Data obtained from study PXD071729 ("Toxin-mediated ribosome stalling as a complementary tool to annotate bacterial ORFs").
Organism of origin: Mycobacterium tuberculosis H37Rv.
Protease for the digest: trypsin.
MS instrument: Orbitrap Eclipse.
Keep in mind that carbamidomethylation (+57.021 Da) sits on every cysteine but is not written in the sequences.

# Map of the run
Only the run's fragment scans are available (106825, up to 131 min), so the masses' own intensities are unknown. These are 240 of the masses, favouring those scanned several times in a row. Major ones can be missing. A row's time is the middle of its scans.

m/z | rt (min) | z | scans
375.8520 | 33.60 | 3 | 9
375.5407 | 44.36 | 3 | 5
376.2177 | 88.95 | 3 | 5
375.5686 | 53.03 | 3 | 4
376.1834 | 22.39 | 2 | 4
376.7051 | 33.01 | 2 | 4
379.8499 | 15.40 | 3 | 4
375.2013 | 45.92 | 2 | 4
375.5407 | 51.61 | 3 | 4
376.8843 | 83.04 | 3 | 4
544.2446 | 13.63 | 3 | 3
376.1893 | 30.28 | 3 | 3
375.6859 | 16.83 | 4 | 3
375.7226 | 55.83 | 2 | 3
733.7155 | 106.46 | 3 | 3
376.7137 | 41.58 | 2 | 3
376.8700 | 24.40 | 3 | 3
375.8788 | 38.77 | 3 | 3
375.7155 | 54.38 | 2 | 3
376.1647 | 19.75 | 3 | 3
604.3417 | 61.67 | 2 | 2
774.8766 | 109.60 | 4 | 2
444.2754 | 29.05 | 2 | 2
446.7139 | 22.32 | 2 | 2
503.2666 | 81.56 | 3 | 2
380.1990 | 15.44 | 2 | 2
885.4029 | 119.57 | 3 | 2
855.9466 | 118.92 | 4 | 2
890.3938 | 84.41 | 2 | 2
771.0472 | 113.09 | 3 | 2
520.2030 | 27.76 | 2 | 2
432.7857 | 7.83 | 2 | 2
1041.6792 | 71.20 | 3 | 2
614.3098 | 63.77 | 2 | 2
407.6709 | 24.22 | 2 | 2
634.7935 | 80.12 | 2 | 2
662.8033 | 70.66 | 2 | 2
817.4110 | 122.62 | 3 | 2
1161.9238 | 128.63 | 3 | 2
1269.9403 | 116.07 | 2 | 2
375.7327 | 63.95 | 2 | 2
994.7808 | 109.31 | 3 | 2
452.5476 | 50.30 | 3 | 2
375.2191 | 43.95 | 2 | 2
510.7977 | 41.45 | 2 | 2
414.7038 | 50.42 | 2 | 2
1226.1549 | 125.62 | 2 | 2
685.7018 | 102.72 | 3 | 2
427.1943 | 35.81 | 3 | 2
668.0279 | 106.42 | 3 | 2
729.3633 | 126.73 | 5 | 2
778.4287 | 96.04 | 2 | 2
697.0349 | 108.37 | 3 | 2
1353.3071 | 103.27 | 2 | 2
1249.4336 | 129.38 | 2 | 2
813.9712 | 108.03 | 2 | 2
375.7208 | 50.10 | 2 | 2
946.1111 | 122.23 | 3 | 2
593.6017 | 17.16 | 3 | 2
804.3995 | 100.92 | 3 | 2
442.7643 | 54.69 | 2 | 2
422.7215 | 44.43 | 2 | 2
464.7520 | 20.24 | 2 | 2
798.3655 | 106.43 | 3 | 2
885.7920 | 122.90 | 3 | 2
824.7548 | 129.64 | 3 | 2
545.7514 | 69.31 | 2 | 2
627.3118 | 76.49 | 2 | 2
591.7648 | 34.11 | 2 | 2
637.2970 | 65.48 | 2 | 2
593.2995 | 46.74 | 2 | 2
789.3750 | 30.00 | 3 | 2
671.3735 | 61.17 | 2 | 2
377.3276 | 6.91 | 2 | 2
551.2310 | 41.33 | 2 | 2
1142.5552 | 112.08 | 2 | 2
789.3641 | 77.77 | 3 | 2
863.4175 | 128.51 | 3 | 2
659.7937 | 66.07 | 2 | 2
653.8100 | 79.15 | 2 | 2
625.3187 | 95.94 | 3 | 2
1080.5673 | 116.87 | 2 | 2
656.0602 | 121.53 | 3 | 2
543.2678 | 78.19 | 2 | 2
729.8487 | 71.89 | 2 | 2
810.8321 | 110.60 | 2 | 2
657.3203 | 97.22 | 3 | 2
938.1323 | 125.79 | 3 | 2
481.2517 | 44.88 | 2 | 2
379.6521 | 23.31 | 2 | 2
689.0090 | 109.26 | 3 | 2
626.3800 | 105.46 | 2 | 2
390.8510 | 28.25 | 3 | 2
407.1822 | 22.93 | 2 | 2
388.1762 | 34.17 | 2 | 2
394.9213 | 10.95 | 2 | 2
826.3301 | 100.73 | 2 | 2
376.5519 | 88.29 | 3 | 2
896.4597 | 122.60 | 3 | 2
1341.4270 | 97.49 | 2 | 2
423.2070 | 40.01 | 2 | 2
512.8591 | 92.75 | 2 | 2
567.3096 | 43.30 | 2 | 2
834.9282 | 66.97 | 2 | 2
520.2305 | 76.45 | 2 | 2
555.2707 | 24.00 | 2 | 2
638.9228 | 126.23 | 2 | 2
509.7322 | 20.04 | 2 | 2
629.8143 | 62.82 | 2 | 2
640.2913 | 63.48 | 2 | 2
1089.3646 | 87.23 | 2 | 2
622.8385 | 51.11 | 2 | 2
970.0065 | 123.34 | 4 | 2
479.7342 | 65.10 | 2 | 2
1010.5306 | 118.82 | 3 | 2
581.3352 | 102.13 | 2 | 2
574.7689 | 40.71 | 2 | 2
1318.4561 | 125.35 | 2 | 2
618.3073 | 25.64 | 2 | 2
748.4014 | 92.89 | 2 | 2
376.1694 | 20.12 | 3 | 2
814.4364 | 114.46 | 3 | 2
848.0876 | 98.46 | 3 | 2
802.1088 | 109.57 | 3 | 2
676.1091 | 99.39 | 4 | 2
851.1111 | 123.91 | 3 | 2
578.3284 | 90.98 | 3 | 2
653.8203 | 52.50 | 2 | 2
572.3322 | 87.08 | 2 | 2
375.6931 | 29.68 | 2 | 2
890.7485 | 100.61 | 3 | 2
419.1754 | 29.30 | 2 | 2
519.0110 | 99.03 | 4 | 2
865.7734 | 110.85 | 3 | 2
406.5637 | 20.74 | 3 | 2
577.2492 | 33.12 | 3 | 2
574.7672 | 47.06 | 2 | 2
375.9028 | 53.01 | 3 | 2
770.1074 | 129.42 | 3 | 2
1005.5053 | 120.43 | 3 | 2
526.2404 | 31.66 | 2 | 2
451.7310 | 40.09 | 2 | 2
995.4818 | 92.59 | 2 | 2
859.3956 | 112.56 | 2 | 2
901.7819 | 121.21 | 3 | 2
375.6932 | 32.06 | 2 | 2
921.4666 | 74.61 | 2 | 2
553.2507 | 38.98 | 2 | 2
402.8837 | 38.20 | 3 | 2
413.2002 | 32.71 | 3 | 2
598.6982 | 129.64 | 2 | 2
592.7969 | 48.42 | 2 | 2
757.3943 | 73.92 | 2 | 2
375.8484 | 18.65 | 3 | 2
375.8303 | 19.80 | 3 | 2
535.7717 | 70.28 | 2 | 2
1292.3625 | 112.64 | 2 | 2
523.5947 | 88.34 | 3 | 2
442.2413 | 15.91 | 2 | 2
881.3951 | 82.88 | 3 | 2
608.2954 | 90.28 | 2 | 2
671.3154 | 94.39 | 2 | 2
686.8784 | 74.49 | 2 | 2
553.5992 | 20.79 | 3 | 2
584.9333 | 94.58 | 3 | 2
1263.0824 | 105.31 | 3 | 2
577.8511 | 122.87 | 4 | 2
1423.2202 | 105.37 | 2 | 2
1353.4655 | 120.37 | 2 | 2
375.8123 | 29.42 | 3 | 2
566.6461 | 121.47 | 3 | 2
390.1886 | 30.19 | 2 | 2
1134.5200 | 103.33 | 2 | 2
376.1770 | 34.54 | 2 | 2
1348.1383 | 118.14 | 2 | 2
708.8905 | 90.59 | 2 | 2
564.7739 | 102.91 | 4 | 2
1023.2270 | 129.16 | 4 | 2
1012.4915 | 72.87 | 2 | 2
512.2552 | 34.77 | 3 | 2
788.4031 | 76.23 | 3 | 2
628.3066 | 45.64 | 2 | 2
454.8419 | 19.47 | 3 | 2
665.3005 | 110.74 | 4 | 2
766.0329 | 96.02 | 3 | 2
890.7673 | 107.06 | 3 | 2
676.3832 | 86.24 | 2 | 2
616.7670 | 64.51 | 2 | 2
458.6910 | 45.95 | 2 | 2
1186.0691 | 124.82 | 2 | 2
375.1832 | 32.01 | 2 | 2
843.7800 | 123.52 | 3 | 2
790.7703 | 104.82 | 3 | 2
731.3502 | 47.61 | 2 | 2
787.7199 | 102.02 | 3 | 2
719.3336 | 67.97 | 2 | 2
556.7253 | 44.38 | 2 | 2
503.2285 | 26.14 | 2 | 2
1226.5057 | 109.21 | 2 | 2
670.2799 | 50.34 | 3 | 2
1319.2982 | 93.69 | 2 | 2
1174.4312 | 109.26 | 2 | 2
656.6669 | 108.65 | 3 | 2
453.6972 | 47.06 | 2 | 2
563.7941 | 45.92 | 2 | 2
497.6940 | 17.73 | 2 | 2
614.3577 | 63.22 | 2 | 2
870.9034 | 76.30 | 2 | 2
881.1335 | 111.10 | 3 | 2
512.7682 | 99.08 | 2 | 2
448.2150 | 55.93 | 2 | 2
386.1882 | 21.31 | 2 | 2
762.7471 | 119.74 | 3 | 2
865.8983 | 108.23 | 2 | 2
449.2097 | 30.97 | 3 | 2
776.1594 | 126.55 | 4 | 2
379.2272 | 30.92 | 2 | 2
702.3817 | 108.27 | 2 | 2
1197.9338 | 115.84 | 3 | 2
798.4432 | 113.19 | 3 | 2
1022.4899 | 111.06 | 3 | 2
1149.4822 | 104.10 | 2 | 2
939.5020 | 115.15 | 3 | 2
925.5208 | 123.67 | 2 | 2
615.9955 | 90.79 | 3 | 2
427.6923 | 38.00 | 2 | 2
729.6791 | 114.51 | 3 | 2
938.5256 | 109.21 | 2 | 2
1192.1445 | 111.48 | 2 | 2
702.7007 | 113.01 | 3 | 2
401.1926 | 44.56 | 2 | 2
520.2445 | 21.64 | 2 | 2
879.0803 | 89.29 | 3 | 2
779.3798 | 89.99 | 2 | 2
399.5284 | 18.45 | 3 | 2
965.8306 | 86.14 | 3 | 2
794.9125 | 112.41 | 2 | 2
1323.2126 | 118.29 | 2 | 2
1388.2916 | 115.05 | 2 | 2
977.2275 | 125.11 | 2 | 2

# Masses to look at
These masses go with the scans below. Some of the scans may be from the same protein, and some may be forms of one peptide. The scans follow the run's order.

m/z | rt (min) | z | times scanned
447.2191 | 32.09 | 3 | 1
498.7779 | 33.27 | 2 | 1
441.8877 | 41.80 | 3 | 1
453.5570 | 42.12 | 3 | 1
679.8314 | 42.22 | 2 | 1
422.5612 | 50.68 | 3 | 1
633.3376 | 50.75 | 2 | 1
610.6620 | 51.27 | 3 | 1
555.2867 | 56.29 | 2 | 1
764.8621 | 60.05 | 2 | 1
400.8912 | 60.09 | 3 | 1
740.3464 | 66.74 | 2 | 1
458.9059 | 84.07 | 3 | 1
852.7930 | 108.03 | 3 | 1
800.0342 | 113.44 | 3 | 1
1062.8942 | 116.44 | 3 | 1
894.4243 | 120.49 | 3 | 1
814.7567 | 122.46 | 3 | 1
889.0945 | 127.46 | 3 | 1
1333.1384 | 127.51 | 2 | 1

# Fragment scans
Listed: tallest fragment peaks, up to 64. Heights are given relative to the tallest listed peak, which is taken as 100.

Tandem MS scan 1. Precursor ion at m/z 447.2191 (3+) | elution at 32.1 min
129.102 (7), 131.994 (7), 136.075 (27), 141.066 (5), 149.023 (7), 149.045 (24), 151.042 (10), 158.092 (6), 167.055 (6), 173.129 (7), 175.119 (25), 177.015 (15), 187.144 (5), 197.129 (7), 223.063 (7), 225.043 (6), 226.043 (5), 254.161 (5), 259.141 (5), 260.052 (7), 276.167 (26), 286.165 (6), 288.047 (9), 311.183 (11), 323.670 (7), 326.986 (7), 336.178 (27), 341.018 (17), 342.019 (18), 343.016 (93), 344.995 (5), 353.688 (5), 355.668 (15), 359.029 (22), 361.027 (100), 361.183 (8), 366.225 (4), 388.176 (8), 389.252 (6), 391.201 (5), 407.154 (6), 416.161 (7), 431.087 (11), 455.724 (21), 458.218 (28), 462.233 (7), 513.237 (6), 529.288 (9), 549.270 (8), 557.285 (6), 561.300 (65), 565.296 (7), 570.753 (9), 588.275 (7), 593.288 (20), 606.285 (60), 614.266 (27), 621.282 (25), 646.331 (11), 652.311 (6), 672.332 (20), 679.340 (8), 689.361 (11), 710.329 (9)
Best hit: RPGM(ox)YIGSTGER (high)
Explained peaks: 175.119: y1, 361.183: y3, 462.233: y4, 606.285: y6, 254.161: b2, 311.183: b3, 458.218: b4, 621.282: b5, 158.092: y1-NH3, 588.275: y6-H2O, 557.285: b5-CH4SO, 593.288: a5, 136.075: Y immonium

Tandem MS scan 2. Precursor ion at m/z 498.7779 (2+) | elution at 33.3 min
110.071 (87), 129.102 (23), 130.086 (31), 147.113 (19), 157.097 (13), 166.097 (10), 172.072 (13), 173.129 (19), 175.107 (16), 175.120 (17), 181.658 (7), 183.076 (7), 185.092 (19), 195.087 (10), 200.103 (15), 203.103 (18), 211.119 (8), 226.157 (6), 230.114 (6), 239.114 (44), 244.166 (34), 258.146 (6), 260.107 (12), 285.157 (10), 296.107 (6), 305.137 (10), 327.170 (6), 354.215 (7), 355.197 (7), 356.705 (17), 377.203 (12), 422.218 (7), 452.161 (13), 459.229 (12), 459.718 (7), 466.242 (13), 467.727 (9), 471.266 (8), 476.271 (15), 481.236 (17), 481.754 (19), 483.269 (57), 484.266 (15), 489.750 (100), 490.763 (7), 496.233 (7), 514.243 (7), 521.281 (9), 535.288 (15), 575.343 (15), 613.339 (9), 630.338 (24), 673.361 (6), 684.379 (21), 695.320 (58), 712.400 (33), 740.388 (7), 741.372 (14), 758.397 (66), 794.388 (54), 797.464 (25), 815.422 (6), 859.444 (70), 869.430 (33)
Best hit: NGIHVVTEK (high)
Explained peaks: 147.113: y1, 377.203: y3, 476.271: y4, 575.343: y5, 712.400: y6, 356.705: y6 2+, 172.072: b2, 285.157: b3, 422.218: b4, 521.281: b5, 129.102: y1-H2O, 130.086: y1-NH3, 258.146: y2-H2O, 110.071: H immonium
Probable second peptide in the scan: HTQFPGPGR, 2+, precursor 498.75. Ions: 175.120: y1, 239.114: b2, 483.269: y5, 514.243: b4, 630.338: y6, 758.397: y7, 859.444: y8

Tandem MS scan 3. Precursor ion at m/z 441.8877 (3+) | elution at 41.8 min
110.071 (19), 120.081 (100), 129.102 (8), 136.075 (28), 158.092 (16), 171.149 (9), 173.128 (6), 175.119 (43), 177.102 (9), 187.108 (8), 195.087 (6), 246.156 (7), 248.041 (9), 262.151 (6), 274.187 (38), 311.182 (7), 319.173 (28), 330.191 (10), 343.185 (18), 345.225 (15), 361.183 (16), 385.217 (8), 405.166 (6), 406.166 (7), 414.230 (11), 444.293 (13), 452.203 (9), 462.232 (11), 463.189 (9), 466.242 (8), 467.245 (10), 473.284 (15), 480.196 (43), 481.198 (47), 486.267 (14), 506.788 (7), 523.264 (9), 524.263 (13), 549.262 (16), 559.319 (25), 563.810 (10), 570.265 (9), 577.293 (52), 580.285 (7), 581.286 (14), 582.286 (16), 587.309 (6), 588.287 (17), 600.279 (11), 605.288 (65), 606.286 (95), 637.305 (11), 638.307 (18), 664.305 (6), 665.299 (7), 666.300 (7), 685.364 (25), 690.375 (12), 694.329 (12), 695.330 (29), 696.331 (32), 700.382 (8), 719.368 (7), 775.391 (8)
Compared with scan 1, the neutral mass is about 15.99 Da lighter. The peaks in common include that scan's b3, y1, y3, y4 and y6. Moved by the same mass: scan 1's b5 to 605.288.
Best hit: RPGMYIGSTGER (high)
Explained peaks: 175.119: y1, 361.183: y3, 462.232: y4, 549.262: y5, 606.286: y6, 719.368: y7, 311.182: b3, 605.288: b5, 775.391: b7, 158.092: y1-NH3, 577.293: a5, 136.075: Y immonium
Probable second peptide in the scan: HGGGGGGFGGGGFGSR, 3+, precursor 440.87. Ions: 195.087: b2, 262.151: y2, 319.173: y3, 466.242: y4, 480.196: b7, 523.264: y5, 580.285: y6, 637.305: y7, 694.329: y8

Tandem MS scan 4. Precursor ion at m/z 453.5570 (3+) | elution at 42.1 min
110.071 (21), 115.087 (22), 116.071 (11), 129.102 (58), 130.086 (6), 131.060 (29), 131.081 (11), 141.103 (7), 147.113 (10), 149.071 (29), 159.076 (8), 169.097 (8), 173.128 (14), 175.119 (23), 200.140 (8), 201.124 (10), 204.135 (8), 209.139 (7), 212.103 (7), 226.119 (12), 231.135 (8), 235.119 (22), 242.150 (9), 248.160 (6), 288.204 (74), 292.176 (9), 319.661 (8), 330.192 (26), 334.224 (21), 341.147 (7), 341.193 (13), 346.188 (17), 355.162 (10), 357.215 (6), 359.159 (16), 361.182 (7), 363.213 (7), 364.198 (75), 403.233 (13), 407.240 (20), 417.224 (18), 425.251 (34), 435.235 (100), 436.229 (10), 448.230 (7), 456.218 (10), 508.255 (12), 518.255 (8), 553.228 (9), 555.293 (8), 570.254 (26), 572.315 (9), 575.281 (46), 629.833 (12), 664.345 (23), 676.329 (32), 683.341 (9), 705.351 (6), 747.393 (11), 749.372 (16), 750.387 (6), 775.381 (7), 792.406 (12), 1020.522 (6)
Best hit: DKDPNLTGDDIR (high)
Explained peaks: 175.119: y1, 288.204: y2, 403.233: y3, 518.255: y4, 575.281: y5, 676.329: y6, 359.159: b3, 456.218: b4, 570.254: b5, 683.341: b6, 226.119: b2-H2O, 341.147: b3-H2O, 553.228: b5-NH3
Probable second peptide in the scan: TKPHVNIGTIGHVDHGK, 4+, precursor 453.25. Ions: 147.113: y1, 204.135: y2, 341.193: y3, 555.293: y5, 749.372: y7, 1020.522: y10

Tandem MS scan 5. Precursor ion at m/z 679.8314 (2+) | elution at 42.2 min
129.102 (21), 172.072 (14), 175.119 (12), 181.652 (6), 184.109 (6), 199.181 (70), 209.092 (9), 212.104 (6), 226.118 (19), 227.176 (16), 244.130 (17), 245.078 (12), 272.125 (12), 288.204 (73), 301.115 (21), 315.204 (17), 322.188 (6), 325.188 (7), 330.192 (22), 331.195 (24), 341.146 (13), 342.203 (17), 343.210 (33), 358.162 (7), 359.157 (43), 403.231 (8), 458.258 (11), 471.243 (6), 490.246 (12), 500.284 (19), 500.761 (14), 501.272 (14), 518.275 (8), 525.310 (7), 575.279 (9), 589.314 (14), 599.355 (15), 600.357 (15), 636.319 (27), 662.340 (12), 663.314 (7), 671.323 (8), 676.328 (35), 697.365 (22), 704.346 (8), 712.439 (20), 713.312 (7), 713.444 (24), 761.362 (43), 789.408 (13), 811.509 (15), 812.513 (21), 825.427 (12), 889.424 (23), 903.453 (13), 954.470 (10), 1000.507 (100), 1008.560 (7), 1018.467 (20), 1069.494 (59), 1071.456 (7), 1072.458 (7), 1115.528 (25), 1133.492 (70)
Same neutral mass as scan 4, at another charge and at about the same time. Shared peaks include that scan's b3, y1, y2, y3, y5 and y6.
Best hit: DKDPNLTGDDIR (high)
Explained peaks: 175.119: y1, 288.204: y2, 403.231: y3, 575.279: y5, 676.328: y6, 789.408: y7, 903.453: y8, 1000.507: y9, 500.761: y9 2+, 1115.528: y10, 244.130: b2, 359.157: b3, 1071.456: b10, 226.118: b2-H2O, 341.146: b3-H2O, 671.323: parent-NH3 2+, 325.188: internal PNL, 1072.458: b10 iso1
Probable second peptide in the scan: IIDEQGDVM(ox)PAR, 2+, precursor 680.33. Ions: 227.176: b2, 342.203: b3, 343.210: y3, 471.243: b4, 490.246: y4, 589.314: y5, 761.362: y7, 889.424: y8, 1018.467: y9, 1133.492: y10

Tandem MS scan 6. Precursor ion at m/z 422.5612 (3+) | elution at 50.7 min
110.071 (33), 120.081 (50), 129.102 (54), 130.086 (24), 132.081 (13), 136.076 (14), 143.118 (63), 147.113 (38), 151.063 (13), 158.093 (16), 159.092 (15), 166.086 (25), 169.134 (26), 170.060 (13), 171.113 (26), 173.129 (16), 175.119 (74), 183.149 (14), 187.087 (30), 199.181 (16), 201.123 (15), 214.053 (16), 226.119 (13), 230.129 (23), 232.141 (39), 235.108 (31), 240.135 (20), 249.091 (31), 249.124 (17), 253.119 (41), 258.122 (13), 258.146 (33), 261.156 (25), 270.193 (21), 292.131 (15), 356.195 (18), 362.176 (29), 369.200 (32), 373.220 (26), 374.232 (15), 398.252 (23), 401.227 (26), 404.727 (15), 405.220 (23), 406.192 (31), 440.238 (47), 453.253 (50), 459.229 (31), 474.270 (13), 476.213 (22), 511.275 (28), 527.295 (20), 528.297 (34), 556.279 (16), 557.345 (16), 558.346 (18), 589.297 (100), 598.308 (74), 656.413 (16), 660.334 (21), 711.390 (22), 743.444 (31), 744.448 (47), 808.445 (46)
Best hit: RLQEM(ox)AFLNK (fairly high)
Explained peaks: 147.113: y1, 261.156: y2, 270.193: b2, 398.252: b3, 527.295: b4, 129.102: y1-H2O, 130.086: y1-NH3, 401.227: parent-CH4SO 3+, 120.081: F immonium
Probable second peptide in the scan: TM(ox)IPPLSAAGHR, 3+, precursor 422.89. Ions: 175.119: y1, 249.091: b2, 362.176: b3, 369.200: y3, 440.238: y4, 459.229: b4, 511.275: y5, 556.279: b5, 598.308: y6, 711.390: y7, 808.445: y8

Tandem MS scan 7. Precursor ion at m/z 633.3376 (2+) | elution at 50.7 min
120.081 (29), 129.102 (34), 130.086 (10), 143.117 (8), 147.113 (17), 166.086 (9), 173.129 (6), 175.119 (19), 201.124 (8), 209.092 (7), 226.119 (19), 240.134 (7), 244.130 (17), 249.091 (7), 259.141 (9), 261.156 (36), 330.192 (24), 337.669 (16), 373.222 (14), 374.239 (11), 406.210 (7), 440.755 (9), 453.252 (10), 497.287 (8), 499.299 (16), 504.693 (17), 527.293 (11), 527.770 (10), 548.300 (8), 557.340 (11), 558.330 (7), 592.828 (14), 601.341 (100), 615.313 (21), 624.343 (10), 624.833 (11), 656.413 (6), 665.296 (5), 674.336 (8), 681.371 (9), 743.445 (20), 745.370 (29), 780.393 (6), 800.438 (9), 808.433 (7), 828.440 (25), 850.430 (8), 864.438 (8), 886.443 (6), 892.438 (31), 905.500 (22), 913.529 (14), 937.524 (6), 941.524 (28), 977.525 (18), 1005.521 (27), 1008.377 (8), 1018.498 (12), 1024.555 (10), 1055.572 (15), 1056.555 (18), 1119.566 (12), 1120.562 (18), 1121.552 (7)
The same neutral mass as scan 6, in a different charge state and at about the same time. Recurring here: scan 6's b4, y1 and y2.
Best hit: RLQEM(ox)AFLNK (high)
Explained peaks: 147.113: y1, 261.156: y2, 374.239: y3, 527.293: b4, 674.336: b5, 337.669: b5 2+, 745.370: b6, 892.438: b7, 1005.521: b8, 1119.566: b9, 129.102: y1-H2O, 130.086: y1-NH3, 244.130: y2-NH3, 681.371: b6-CH4SO, 828.440: b7-CH4SO, 941.524: b8-CH4SO, 1055.572: b9-CH4SO, 499.299: a4, 864.438: a7, 977.525: a8, 601.341: parent-CH4SO 2+, 624.833: parent-NH3 2+, 120.081: F immonium

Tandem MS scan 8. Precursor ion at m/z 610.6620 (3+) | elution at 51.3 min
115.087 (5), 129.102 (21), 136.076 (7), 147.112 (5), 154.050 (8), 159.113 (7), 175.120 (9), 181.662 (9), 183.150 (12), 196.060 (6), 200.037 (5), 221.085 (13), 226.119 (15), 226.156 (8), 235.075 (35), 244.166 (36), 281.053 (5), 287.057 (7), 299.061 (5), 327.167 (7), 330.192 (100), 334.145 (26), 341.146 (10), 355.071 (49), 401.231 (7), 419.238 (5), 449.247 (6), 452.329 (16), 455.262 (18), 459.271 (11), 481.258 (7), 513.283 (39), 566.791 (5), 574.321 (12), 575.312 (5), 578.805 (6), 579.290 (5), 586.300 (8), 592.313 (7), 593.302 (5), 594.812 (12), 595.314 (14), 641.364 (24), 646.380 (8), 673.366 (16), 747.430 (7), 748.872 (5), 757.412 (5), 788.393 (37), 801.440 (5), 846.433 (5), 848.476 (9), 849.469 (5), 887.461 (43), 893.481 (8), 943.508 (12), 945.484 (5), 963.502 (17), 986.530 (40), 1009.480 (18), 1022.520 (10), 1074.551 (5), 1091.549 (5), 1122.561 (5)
Best hit: no confident match
Some peaks fit a peptide that may have been co-isolated: SM(ox)VVDVDNAVR, 2+, precursor 610.80. Ions: 175.120: y1, 235.075: b2, 334.145: b3, 459.271: y4, 673.366: y6, 788.393: y7, 887.461: y8, 986.530: y9

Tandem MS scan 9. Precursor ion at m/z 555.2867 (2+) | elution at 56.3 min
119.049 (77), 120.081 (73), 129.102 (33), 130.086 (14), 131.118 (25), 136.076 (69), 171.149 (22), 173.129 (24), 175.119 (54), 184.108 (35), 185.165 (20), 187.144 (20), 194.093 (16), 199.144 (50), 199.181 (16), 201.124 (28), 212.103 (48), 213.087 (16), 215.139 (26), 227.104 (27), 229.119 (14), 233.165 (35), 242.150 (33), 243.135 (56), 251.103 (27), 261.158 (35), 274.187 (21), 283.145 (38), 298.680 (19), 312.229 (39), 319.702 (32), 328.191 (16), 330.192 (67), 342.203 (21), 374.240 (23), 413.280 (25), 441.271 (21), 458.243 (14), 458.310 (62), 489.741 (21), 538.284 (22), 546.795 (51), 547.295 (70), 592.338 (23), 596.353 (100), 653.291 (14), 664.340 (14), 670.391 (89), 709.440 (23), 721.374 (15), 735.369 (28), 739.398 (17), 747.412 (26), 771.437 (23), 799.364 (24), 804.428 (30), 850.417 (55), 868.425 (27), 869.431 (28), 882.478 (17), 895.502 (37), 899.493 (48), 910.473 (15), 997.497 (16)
Best hit: LQEM(ox)AFLNK (fairly high)
Explained peaks: 261.158: y2, 374.240: y3, 592.338: y5, 868.425: y7, 242.150: b2, 129.102: y1-H2O, 130.086: y1-NH3, 804.428: y7-CH4SO, 850.417: y7-H2O, 489.741: y8-H2O 2+, 120.081: F immonium, 869.431: y7 iso1

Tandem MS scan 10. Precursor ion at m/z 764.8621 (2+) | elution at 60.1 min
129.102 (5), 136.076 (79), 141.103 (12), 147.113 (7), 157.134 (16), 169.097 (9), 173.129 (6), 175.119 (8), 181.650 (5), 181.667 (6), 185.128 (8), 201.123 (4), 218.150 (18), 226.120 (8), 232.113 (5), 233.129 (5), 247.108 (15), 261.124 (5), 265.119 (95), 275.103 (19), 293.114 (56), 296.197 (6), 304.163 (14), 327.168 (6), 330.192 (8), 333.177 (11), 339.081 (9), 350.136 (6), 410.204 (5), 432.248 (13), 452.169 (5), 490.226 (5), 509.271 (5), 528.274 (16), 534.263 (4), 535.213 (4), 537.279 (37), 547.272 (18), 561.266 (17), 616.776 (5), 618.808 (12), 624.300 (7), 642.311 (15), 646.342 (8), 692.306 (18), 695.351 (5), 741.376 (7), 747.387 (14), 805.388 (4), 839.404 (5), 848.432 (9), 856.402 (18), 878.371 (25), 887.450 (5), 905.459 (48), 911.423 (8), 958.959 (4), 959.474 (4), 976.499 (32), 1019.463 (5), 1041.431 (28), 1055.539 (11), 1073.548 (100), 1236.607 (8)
Best hit: EYYPAGTTVDVDAK (high)
Explained peaks: 147.113: y1, 218.150: y2, 333.177: y3, 432.248: y4, 547.272: y5, 646.342: y6, 747.387: y7, 848.432: y8, 905.459: y9, 976.499: y10, 1073.548: y11, 537.279: y11 2+, 1236.607: y12, 618.808: y12 2+, 293.114: b2, 129.102: y1-H2O, 201.123: y2-NH3, 887.450: y9-H2O, 959.474: y10-NH3, 1055.539: y11-H2O, 528.274: y11-H2O 2+, 275.103: b2-H2O, 535.213: b4-H2O, 265.119: a2, 141.103: internal PA-CO, 169.097: internal PA, 226.120: internal PAG, 233.129: internal YP-CO, 261.124: internal YP, 327.168: internal PAGT, 136.076: Y immonium

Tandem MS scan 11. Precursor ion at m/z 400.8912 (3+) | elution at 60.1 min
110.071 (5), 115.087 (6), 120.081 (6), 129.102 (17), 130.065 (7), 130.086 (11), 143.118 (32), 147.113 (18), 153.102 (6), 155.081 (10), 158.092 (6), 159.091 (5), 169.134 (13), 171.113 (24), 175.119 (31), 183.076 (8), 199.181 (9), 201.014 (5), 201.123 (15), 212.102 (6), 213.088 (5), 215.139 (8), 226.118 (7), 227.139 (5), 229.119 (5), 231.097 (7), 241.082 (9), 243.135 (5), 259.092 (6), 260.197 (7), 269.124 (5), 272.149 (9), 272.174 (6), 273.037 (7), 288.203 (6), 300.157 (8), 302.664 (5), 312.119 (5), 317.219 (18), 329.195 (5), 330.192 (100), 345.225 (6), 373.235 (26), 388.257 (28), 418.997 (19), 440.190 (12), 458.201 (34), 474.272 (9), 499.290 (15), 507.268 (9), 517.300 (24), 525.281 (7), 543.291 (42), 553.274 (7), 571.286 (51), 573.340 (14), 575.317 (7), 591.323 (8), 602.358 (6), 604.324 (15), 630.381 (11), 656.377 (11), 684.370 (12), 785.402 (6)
Best hit: ERDGLLEAGLK (high)
Explained peaks: 147.113: y1, 260.197: y2, 317.219: y3, 388.257: y4, 517.300: y5, 630.381: y6, 458.201: b4, 571.286: b5, 684.370: b6, 129.102: y1-H2O, 130.086: y1-NH3, 499.290: y5-H2O, 269.124: b2-NH3, 440.190: b4-H2O, 553.274: b5-H2O, 543.291: a5, 656.377: a6

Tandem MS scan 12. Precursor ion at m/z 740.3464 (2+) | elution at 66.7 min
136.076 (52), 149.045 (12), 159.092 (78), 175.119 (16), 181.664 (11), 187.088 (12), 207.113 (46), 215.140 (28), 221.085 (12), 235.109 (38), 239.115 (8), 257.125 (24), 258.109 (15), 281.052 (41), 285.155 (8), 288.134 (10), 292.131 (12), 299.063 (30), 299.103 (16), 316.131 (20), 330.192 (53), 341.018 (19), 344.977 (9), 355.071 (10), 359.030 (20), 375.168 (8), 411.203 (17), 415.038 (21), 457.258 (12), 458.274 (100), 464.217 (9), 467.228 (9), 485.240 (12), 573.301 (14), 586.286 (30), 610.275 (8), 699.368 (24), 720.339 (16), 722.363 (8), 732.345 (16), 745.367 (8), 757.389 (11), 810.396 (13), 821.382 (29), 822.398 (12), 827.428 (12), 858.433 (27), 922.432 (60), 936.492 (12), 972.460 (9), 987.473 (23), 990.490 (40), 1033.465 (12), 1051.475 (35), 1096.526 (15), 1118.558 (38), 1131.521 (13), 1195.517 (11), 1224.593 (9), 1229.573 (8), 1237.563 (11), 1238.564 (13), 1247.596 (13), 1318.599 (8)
Best hit: ELWETTM(ox)DPSVR (high)
Explained peaks: 175.119: y1, 458.274: y4, 573.301: y5, 720.339: y6, 821.382: y7, 922.432: y8, 1051.475: y9, 1237.563: y10, 757.389: y7-CH4SO, 858.433: y8-CH4SO, 987.473: y9-CH4SO, 1033.465: y9-H2O, 610.275: y10-H2O 2+, 215.140: a2, 159.092: W immonium, 1238.564: y10 iso1

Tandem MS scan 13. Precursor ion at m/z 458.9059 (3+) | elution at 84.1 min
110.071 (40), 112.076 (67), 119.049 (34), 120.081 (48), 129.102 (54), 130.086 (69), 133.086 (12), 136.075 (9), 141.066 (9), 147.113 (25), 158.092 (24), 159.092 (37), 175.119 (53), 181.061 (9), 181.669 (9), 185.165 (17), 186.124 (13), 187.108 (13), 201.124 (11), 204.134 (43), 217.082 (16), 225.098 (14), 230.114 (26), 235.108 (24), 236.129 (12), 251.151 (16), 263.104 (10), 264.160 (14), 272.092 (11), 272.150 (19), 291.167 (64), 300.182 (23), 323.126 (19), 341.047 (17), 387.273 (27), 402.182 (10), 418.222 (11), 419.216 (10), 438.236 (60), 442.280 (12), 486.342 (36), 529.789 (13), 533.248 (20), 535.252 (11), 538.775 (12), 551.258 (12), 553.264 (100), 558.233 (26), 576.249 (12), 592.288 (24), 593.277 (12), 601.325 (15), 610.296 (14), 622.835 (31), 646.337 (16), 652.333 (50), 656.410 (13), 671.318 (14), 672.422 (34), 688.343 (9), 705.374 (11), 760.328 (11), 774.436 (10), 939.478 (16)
Best hit: NAIHSSIVDFSGK (high)
Explained peaks: 147.113: y1, 204.134: y2, 291.167: y3, 438.236: y4, 553.264: y5, 652.333: y6, 939.478: y9, 538.775: y10 2+, 610.296: b6, 129.102: y1-H2O, 130.086: y1-NH3, 186.124: y2-H2O, 187.108: y2-NH3, 535.252: y5-H2O, 418.222: b4-H2O, 592.288: b6-H2O, 705.374: b7-H2O, 158.092: a2, 201.124: internal SI, 225.098: internal HS, 235.108: internal FS, 251.151: internal IH, 263.104: internal DF, 110.071: H immonium, 120.081: F immonium

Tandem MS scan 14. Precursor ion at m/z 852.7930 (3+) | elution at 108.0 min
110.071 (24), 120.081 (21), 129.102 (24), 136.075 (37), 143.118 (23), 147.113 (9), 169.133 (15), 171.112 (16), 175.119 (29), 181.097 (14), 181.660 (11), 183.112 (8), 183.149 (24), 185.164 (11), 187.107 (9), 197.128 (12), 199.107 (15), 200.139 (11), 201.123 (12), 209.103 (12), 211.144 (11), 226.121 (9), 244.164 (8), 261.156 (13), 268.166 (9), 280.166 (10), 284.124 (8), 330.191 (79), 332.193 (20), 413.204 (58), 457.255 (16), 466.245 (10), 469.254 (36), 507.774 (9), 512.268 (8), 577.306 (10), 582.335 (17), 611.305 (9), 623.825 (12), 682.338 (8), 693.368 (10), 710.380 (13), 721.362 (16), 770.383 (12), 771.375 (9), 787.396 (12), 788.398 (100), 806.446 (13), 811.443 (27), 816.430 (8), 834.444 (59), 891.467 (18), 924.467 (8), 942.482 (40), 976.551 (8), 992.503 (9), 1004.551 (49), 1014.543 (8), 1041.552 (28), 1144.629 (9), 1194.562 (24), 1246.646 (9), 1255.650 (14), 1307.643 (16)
Best hit: GIPVATHASGIPTVDVVMTQLHAGGK (high)
Explained peaks: 147.113: y1, 261.156: y3, 332.193: y4, 469.254: y5, 582.335: y6, 811.443: y8, 942.482: y9, 1041.552: y10, 1255.650: y12, 171.112: b2, 268.166: b3, 834.444: b9, 891.467: b10, 1004.551: b11, 129.102: y1-H2O, 187.107: y2-NH3, 693.368: y7-NH3, 924.467: y9-H2O, 512.268: y10-H2O 2+, 816.430: b9-H2O, 143.118: a2, 976.551: a11, 413.204: internal PTVD, 577.306: internal PVATHA, 110.071: H immonium

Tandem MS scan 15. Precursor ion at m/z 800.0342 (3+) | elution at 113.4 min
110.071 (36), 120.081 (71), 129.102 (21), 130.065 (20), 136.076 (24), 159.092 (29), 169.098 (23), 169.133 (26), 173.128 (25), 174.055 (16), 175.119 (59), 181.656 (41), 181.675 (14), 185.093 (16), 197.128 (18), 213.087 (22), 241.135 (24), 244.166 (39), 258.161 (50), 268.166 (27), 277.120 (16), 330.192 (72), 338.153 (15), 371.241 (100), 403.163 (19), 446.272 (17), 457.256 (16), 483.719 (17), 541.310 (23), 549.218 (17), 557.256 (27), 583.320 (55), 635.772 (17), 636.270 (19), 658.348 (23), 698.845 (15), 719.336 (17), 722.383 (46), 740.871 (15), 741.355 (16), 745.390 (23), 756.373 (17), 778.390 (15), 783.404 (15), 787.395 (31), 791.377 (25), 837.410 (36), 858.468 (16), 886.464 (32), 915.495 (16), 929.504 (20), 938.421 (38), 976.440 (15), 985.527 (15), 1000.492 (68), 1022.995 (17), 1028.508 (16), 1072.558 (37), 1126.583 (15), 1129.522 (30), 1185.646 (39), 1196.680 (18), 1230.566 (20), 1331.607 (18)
Best hit: FW(kyn)ADPAVFETTEYDFETVAR (fairly high)
Explained peaks: 175.119: y1, 446.272: y4, 722.383: y6, 837.410: y7, 1000.492: y8, 1129.522: y9, 1230.566: y10, 1331.607: y11, 338.153: b2, 791.377: b7, 268.166: internal PAV, 120.081: F immonium, 136.076: Y immonium, 159.092: W immonium

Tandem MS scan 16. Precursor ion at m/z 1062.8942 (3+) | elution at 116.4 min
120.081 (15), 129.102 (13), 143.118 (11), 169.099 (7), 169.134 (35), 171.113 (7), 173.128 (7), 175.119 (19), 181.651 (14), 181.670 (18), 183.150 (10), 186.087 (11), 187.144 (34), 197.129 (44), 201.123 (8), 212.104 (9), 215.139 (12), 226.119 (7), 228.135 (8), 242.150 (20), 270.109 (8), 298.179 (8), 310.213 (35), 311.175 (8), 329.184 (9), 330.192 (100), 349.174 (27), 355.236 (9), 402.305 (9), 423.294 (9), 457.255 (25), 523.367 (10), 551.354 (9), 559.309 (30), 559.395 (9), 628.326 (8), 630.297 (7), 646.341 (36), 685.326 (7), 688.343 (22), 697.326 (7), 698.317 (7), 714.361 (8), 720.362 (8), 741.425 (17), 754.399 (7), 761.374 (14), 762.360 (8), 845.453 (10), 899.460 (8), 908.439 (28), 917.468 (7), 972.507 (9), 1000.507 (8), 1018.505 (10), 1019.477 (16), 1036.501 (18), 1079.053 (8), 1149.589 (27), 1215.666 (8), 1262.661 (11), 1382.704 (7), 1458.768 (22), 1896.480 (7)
Best hit: TINAGFQLADGQTVGIAAPVIIQFDSPISDK (fairly high)
Explained peaks: 349.174: y3, 559.309: y5, 646.341: y6, 761.374: y7, 908.439: y8, 1036.501: y9, 1149.589: y10, 1262.661: y11, 1458.768: y13, 215.139: b2, 329.184: b3, 845.453: b8, 129.102: y1-H2O, 628.326: y6-H2O, 1019.477: y9-NH3, 197.129: b2-H2O, 311.175: b3-H2O, 714.361: b7-H2O, 899.460: b9-NH3, 187.144: a2, 242.150: internal GIA, 298.179: internal SPI, 310.213: internal PVI, 355.236: internal IIQ, 423.294: internal PVII, 551.354: internal PVIIQ, 120.081: F immonium

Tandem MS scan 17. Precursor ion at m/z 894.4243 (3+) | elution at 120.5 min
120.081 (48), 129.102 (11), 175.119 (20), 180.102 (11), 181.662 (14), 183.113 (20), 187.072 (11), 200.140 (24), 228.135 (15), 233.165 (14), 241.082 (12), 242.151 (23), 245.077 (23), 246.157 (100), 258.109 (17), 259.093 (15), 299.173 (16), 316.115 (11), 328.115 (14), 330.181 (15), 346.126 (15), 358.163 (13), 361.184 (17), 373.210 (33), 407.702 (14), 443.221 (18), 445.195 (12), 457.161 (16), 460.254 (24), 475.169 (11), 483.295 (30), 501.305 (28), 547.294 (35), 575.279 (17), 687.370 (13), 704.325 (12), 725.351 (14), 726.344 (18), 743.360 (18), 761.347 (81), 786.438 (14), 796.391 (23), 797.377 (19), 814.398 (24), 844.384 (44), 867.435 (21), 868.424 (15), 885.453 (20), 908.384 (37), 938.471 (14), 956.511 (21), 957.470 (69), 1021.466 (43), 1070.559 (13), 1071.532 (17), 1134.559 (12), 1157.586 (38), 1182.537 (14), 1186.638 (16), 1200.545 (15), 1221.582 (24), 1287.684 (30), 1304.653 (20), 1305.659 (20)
Best hit: QVTLDDAAAADELFSILM(ox)GEDVDAR (high)
Explained peaks: 175.119: y1, 246.157: y2, 361.184: y3, 460.254: y4, 575.279: y5, 704.325: y6, 761.347: y7, 908.384: y8, 1021.466: y9, 1134.559: y10, 1221.582: y11, 228.135: b2, 743.360: b7, 814.398: b8, 1200.545: b12, 443.221: y4-NH3, 844.384: y8-CH4SO, 957.470: y9-CH4SO, 1157.586: y11-CH4SO, 1304.653: y12-CH4SO, 725.351: b7-H2O, 796.391: b8-H2O, 797.377: b8-NH3, 867.435: b9-H2O, 938.471: b10-H2O, 1182.537: b12-H2O, 200.140: a2, 187.072: internal DA, 245.077: internal DE, 258.109: internal DAA, 316.115: internal ADE, 358.163: internal DEL, 445.195: internal TLDD, 120.081: F immonium, 1305.659: y12-CH4SO iso1

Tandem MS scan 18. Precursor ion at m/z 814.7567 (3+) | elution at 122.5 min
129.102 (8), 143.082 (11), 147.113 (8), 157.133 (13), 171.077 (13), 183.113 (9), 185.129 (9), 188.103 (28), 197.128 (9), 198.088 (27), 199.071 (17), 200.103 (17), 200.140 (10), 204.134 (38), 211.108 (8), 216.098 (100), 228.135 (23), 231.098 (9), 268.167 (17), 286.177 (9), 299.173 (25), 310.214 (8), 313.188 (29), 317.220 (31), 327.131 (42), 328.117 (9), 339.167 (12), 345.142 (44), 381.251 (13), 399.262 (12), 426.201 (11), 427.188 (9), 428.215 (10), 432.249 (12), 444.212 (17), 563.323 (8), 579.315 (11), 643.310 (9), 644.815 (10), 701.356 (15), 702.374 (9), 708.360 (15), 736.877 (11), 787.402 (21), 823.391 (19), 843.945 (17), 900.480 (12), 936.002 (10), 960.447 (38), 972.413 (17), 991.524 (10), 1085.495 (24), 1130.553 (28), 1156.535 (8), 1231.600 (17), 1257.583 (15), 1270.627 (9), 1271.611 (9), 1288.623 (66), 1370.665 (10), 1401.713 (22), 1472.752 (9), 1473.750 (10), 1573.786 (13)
Best hit: NTEVQAIITALGTGIHDEFDIGK (high)
Explained peaks: 147.113: y1, 204.134: y2, 317.220: y3, 432.249: y4, 579.315: y5, 708.360: y6, 823.391: y7, 960.447: y8, 1130.553: y10, 1231.600: y11, 1288.623: y12, 644.815: y12 2+, 1401.713: y13, 701.356: y13 2+, 1472.752: y14, 736.877: y14 2+, 1573.786: y15, 787.402: y15 2+, 843.945: y16 2+, 900.480: y17 2+, 936.002: y18 2+, 216.098: b2, 345.142: b3, 444.212: b4, 643.310: b6, 129.102: y1-H2O, 1270.627: y12-H2O, 1271.611: y12-NH3, 991.524: y19-NH3 2+, 198.088: b2-H2O, 199.071: b2-NH3, 327.131: b3-H2O, 328.117: b3-NH3, 426.201: b4-H2O, 427.188: b4-NH3, 188.103: a2, 157.133: internal AI-CO, 185.129: internal AI, 200.103: internal QA, 200.140: internal VQ-CO, 228.135: internal VQ, 231.098: internal TE, 268.167: internal ITA-H2O, 286.177: internal ITA, 299.173: internal VQA, 313.188: internal QAI, 399.262: internal AIIT, 428.215: internal EVQA, 1473.750: y14 iso1

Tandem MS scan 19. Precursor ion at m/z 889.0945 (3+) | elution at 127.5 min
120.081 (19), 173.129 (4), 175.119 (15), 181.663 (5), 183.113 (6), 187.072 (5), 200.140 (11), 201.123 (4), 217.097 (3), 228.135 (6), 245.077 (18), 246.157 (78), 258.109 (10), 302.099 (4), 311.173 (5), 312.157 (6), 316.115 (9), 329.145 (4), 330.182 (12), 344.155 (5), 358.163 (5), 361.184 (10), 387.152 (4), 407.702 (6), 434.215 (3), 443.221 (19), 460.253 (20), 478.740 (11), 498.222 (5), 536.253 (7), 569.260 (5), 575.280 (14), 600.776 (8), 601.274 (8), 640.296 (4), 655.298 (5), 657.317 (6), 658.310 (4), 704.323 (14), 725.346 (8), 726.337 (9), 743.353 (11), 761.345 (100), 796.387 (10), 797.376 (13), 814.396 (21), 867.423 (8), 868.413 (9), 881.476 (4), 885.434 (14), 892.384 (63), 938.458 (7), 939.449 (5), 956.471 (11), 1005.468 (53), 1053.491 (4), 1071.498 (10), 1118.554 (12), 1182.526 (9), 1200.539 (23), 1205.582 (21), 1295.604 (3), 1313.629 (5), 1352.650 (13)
Compared with scan 17, this peptide measures about 15.99 Da lighter. Shared peaks include that scan's b12, y1, y2, y3, y4, y5, y6 and y7. Moved by the same mass: that scan's y8 to 892.384, y9 to 1005.468, y10 to 1118.554, y11 to 1205.582.
Best hit: QVTLDDAAAADELFSILMGEDVDAR (high)
Explained peaks: 175.119: y1, 246.157: y2, 361.184: y3, 460.253: y4, 575.280: y5, 704.323: y6, 761.345: y7, 892.384: y8, 1005.468: y9, 1118.554: y10, 1205.582: y11, 1352.650: y12, 228.135: b2, 743.353: b7, 814.396: b8, 885.434: b9, 956.471: b10, 1071.498: b11, 1200.539: b12, 1313.629: b13, 344.155: y3-NH3, 443.221: y4-NH3, 311.173: b3-H2O, 312.157: b3-NH3, 655.298: b6-NH3, 725.346: b7-H2O, 726.337: b7-NH3, 796.387: b8-H2O, 797.376: b8-NH3, 867.423: b9-H2O, 868.413: b9-NH3, 938.458: b10-H2O, 939.449: b10-NH3, 1053.491: b11-H2O, 1182.526: b12-H2O, 1295.604: b13-H2O, 200.140: a2, 173.129: internal VT-CO, 183.113: internal VT-H2O, 187.072: internal DA, 201.123: internal VT, 245.077: internal DE, 258.109: internal DAA, 302.099: internal DDA, 316.115: internal ADE, 329.145: internal DAAA, 358.163: internal DEL, 387.152: internal AADE, 120.081: F immonium

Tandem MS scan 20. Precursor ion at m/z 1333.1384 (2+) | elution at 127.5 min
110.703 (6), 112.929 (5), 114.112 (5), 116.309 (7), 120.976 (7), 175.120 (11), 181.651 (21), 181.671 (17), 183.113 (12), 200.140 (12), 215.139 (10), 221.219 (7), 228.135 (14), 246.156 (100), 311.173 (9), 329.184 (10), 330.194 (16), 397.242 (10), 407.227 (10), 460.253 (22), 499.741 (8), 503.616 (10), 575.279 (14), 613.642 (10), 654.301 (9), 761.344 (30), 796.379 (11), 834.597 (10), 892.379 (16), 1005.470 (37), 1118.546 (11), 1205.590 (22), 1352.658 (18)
The same neutral mass as scan 19, in a different charge state and at about the same time. Recurring here: scan 19's y4, y5, y7, y8, y9, y10, y11 and y12.
Best hit: QVTLDDAAAADELFSILMGEDVDAR (high)
Explained peaks: 175.120: y1, 246.156: y2, 460.253: y4, 575.279: y5, 761.344: y7, 892.379: y8, 1005.470: y9, 1118.546: y10, 1205.590: y11, 1352.658: y12, 228.135: b2, 329.184: b3, 311.173: b3-H2O, 796.379: b8-H2O, 200.140: a2, 215.139: internal TL

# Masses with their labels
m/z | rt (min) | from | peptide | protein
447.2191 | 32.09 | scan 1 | RPGM(ox)YIGSTGER | gyrB
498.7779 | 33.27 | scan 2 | NGIHVVTEK | lprQ
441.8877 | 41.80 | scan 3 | RPGMYIGSTGER | gyrB
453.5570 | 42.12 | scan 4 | DKDPNLTGDDIR | gyrB
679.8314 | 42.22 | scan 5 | DKDPNLTGDDIR | gyrB
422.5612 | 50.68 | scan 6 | RLQEM(ox)AFLNK | gyrB
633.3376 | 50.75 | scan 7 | RLQEM(ox)AFLNK | gyrB
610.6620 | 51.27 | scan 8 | unknown | -
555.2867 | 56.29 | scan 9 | LQEM(ox)AFLNK | gyrB
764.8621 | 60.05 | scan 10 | EYYPAGTTVDVDAK | lprQ
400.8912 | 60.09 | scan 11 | ERDGLLEAGLK | gyrB
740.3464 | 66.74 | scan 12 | ELWETTM(ox)DPSVR | gyrB
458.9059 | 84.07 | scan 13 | NAIHSSIVDFSGK | gyrB
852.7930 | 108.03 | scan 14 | GIPVATHASGIPTVDVVMTQLHAGGK | gyrB
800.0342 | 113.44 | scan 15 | FW(kyn)ADPAVFETTEYDFETVAR | gyrB
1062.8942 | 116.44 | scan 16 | TINAGFQLADGQTVGIAAPVIIQFDSPISDK | lprQ
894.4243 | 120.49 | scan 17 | QVTLDDAAAADELFSILM(ox)GEDVDAR | gyrB
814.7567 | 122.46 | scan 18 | NTEVQAIITALGTGIHDEFDIGK | gyrB
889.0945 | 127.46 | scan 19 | QVTLDDAAAADELFSILMGEDVDAR | gyrB
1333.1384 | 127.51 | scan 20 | QVTLDDAAAADELFSILMGEDVDAR | gyrB

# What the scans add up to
- Scans 1, 3, 4, 5, 6, 7, 9, 11, 12, 13, 14, 15, 17, 18, 19 and 20: 11 peptides of DNA gyrase subunit B (gyrB, P9WG45). These scans cover residues 29-40, 83-108, 173-202, 269-281, 340-351, 499-521, 586-596, 620-631 and 635-659 of its 675 residues.
- Scans 2, 10 and 16: 3 peptides of L,D-transpeptidase 5 (lprQ, P9WKV3). These scans cover residues 157-187, 224-237 and 302-310 of its 451 residues.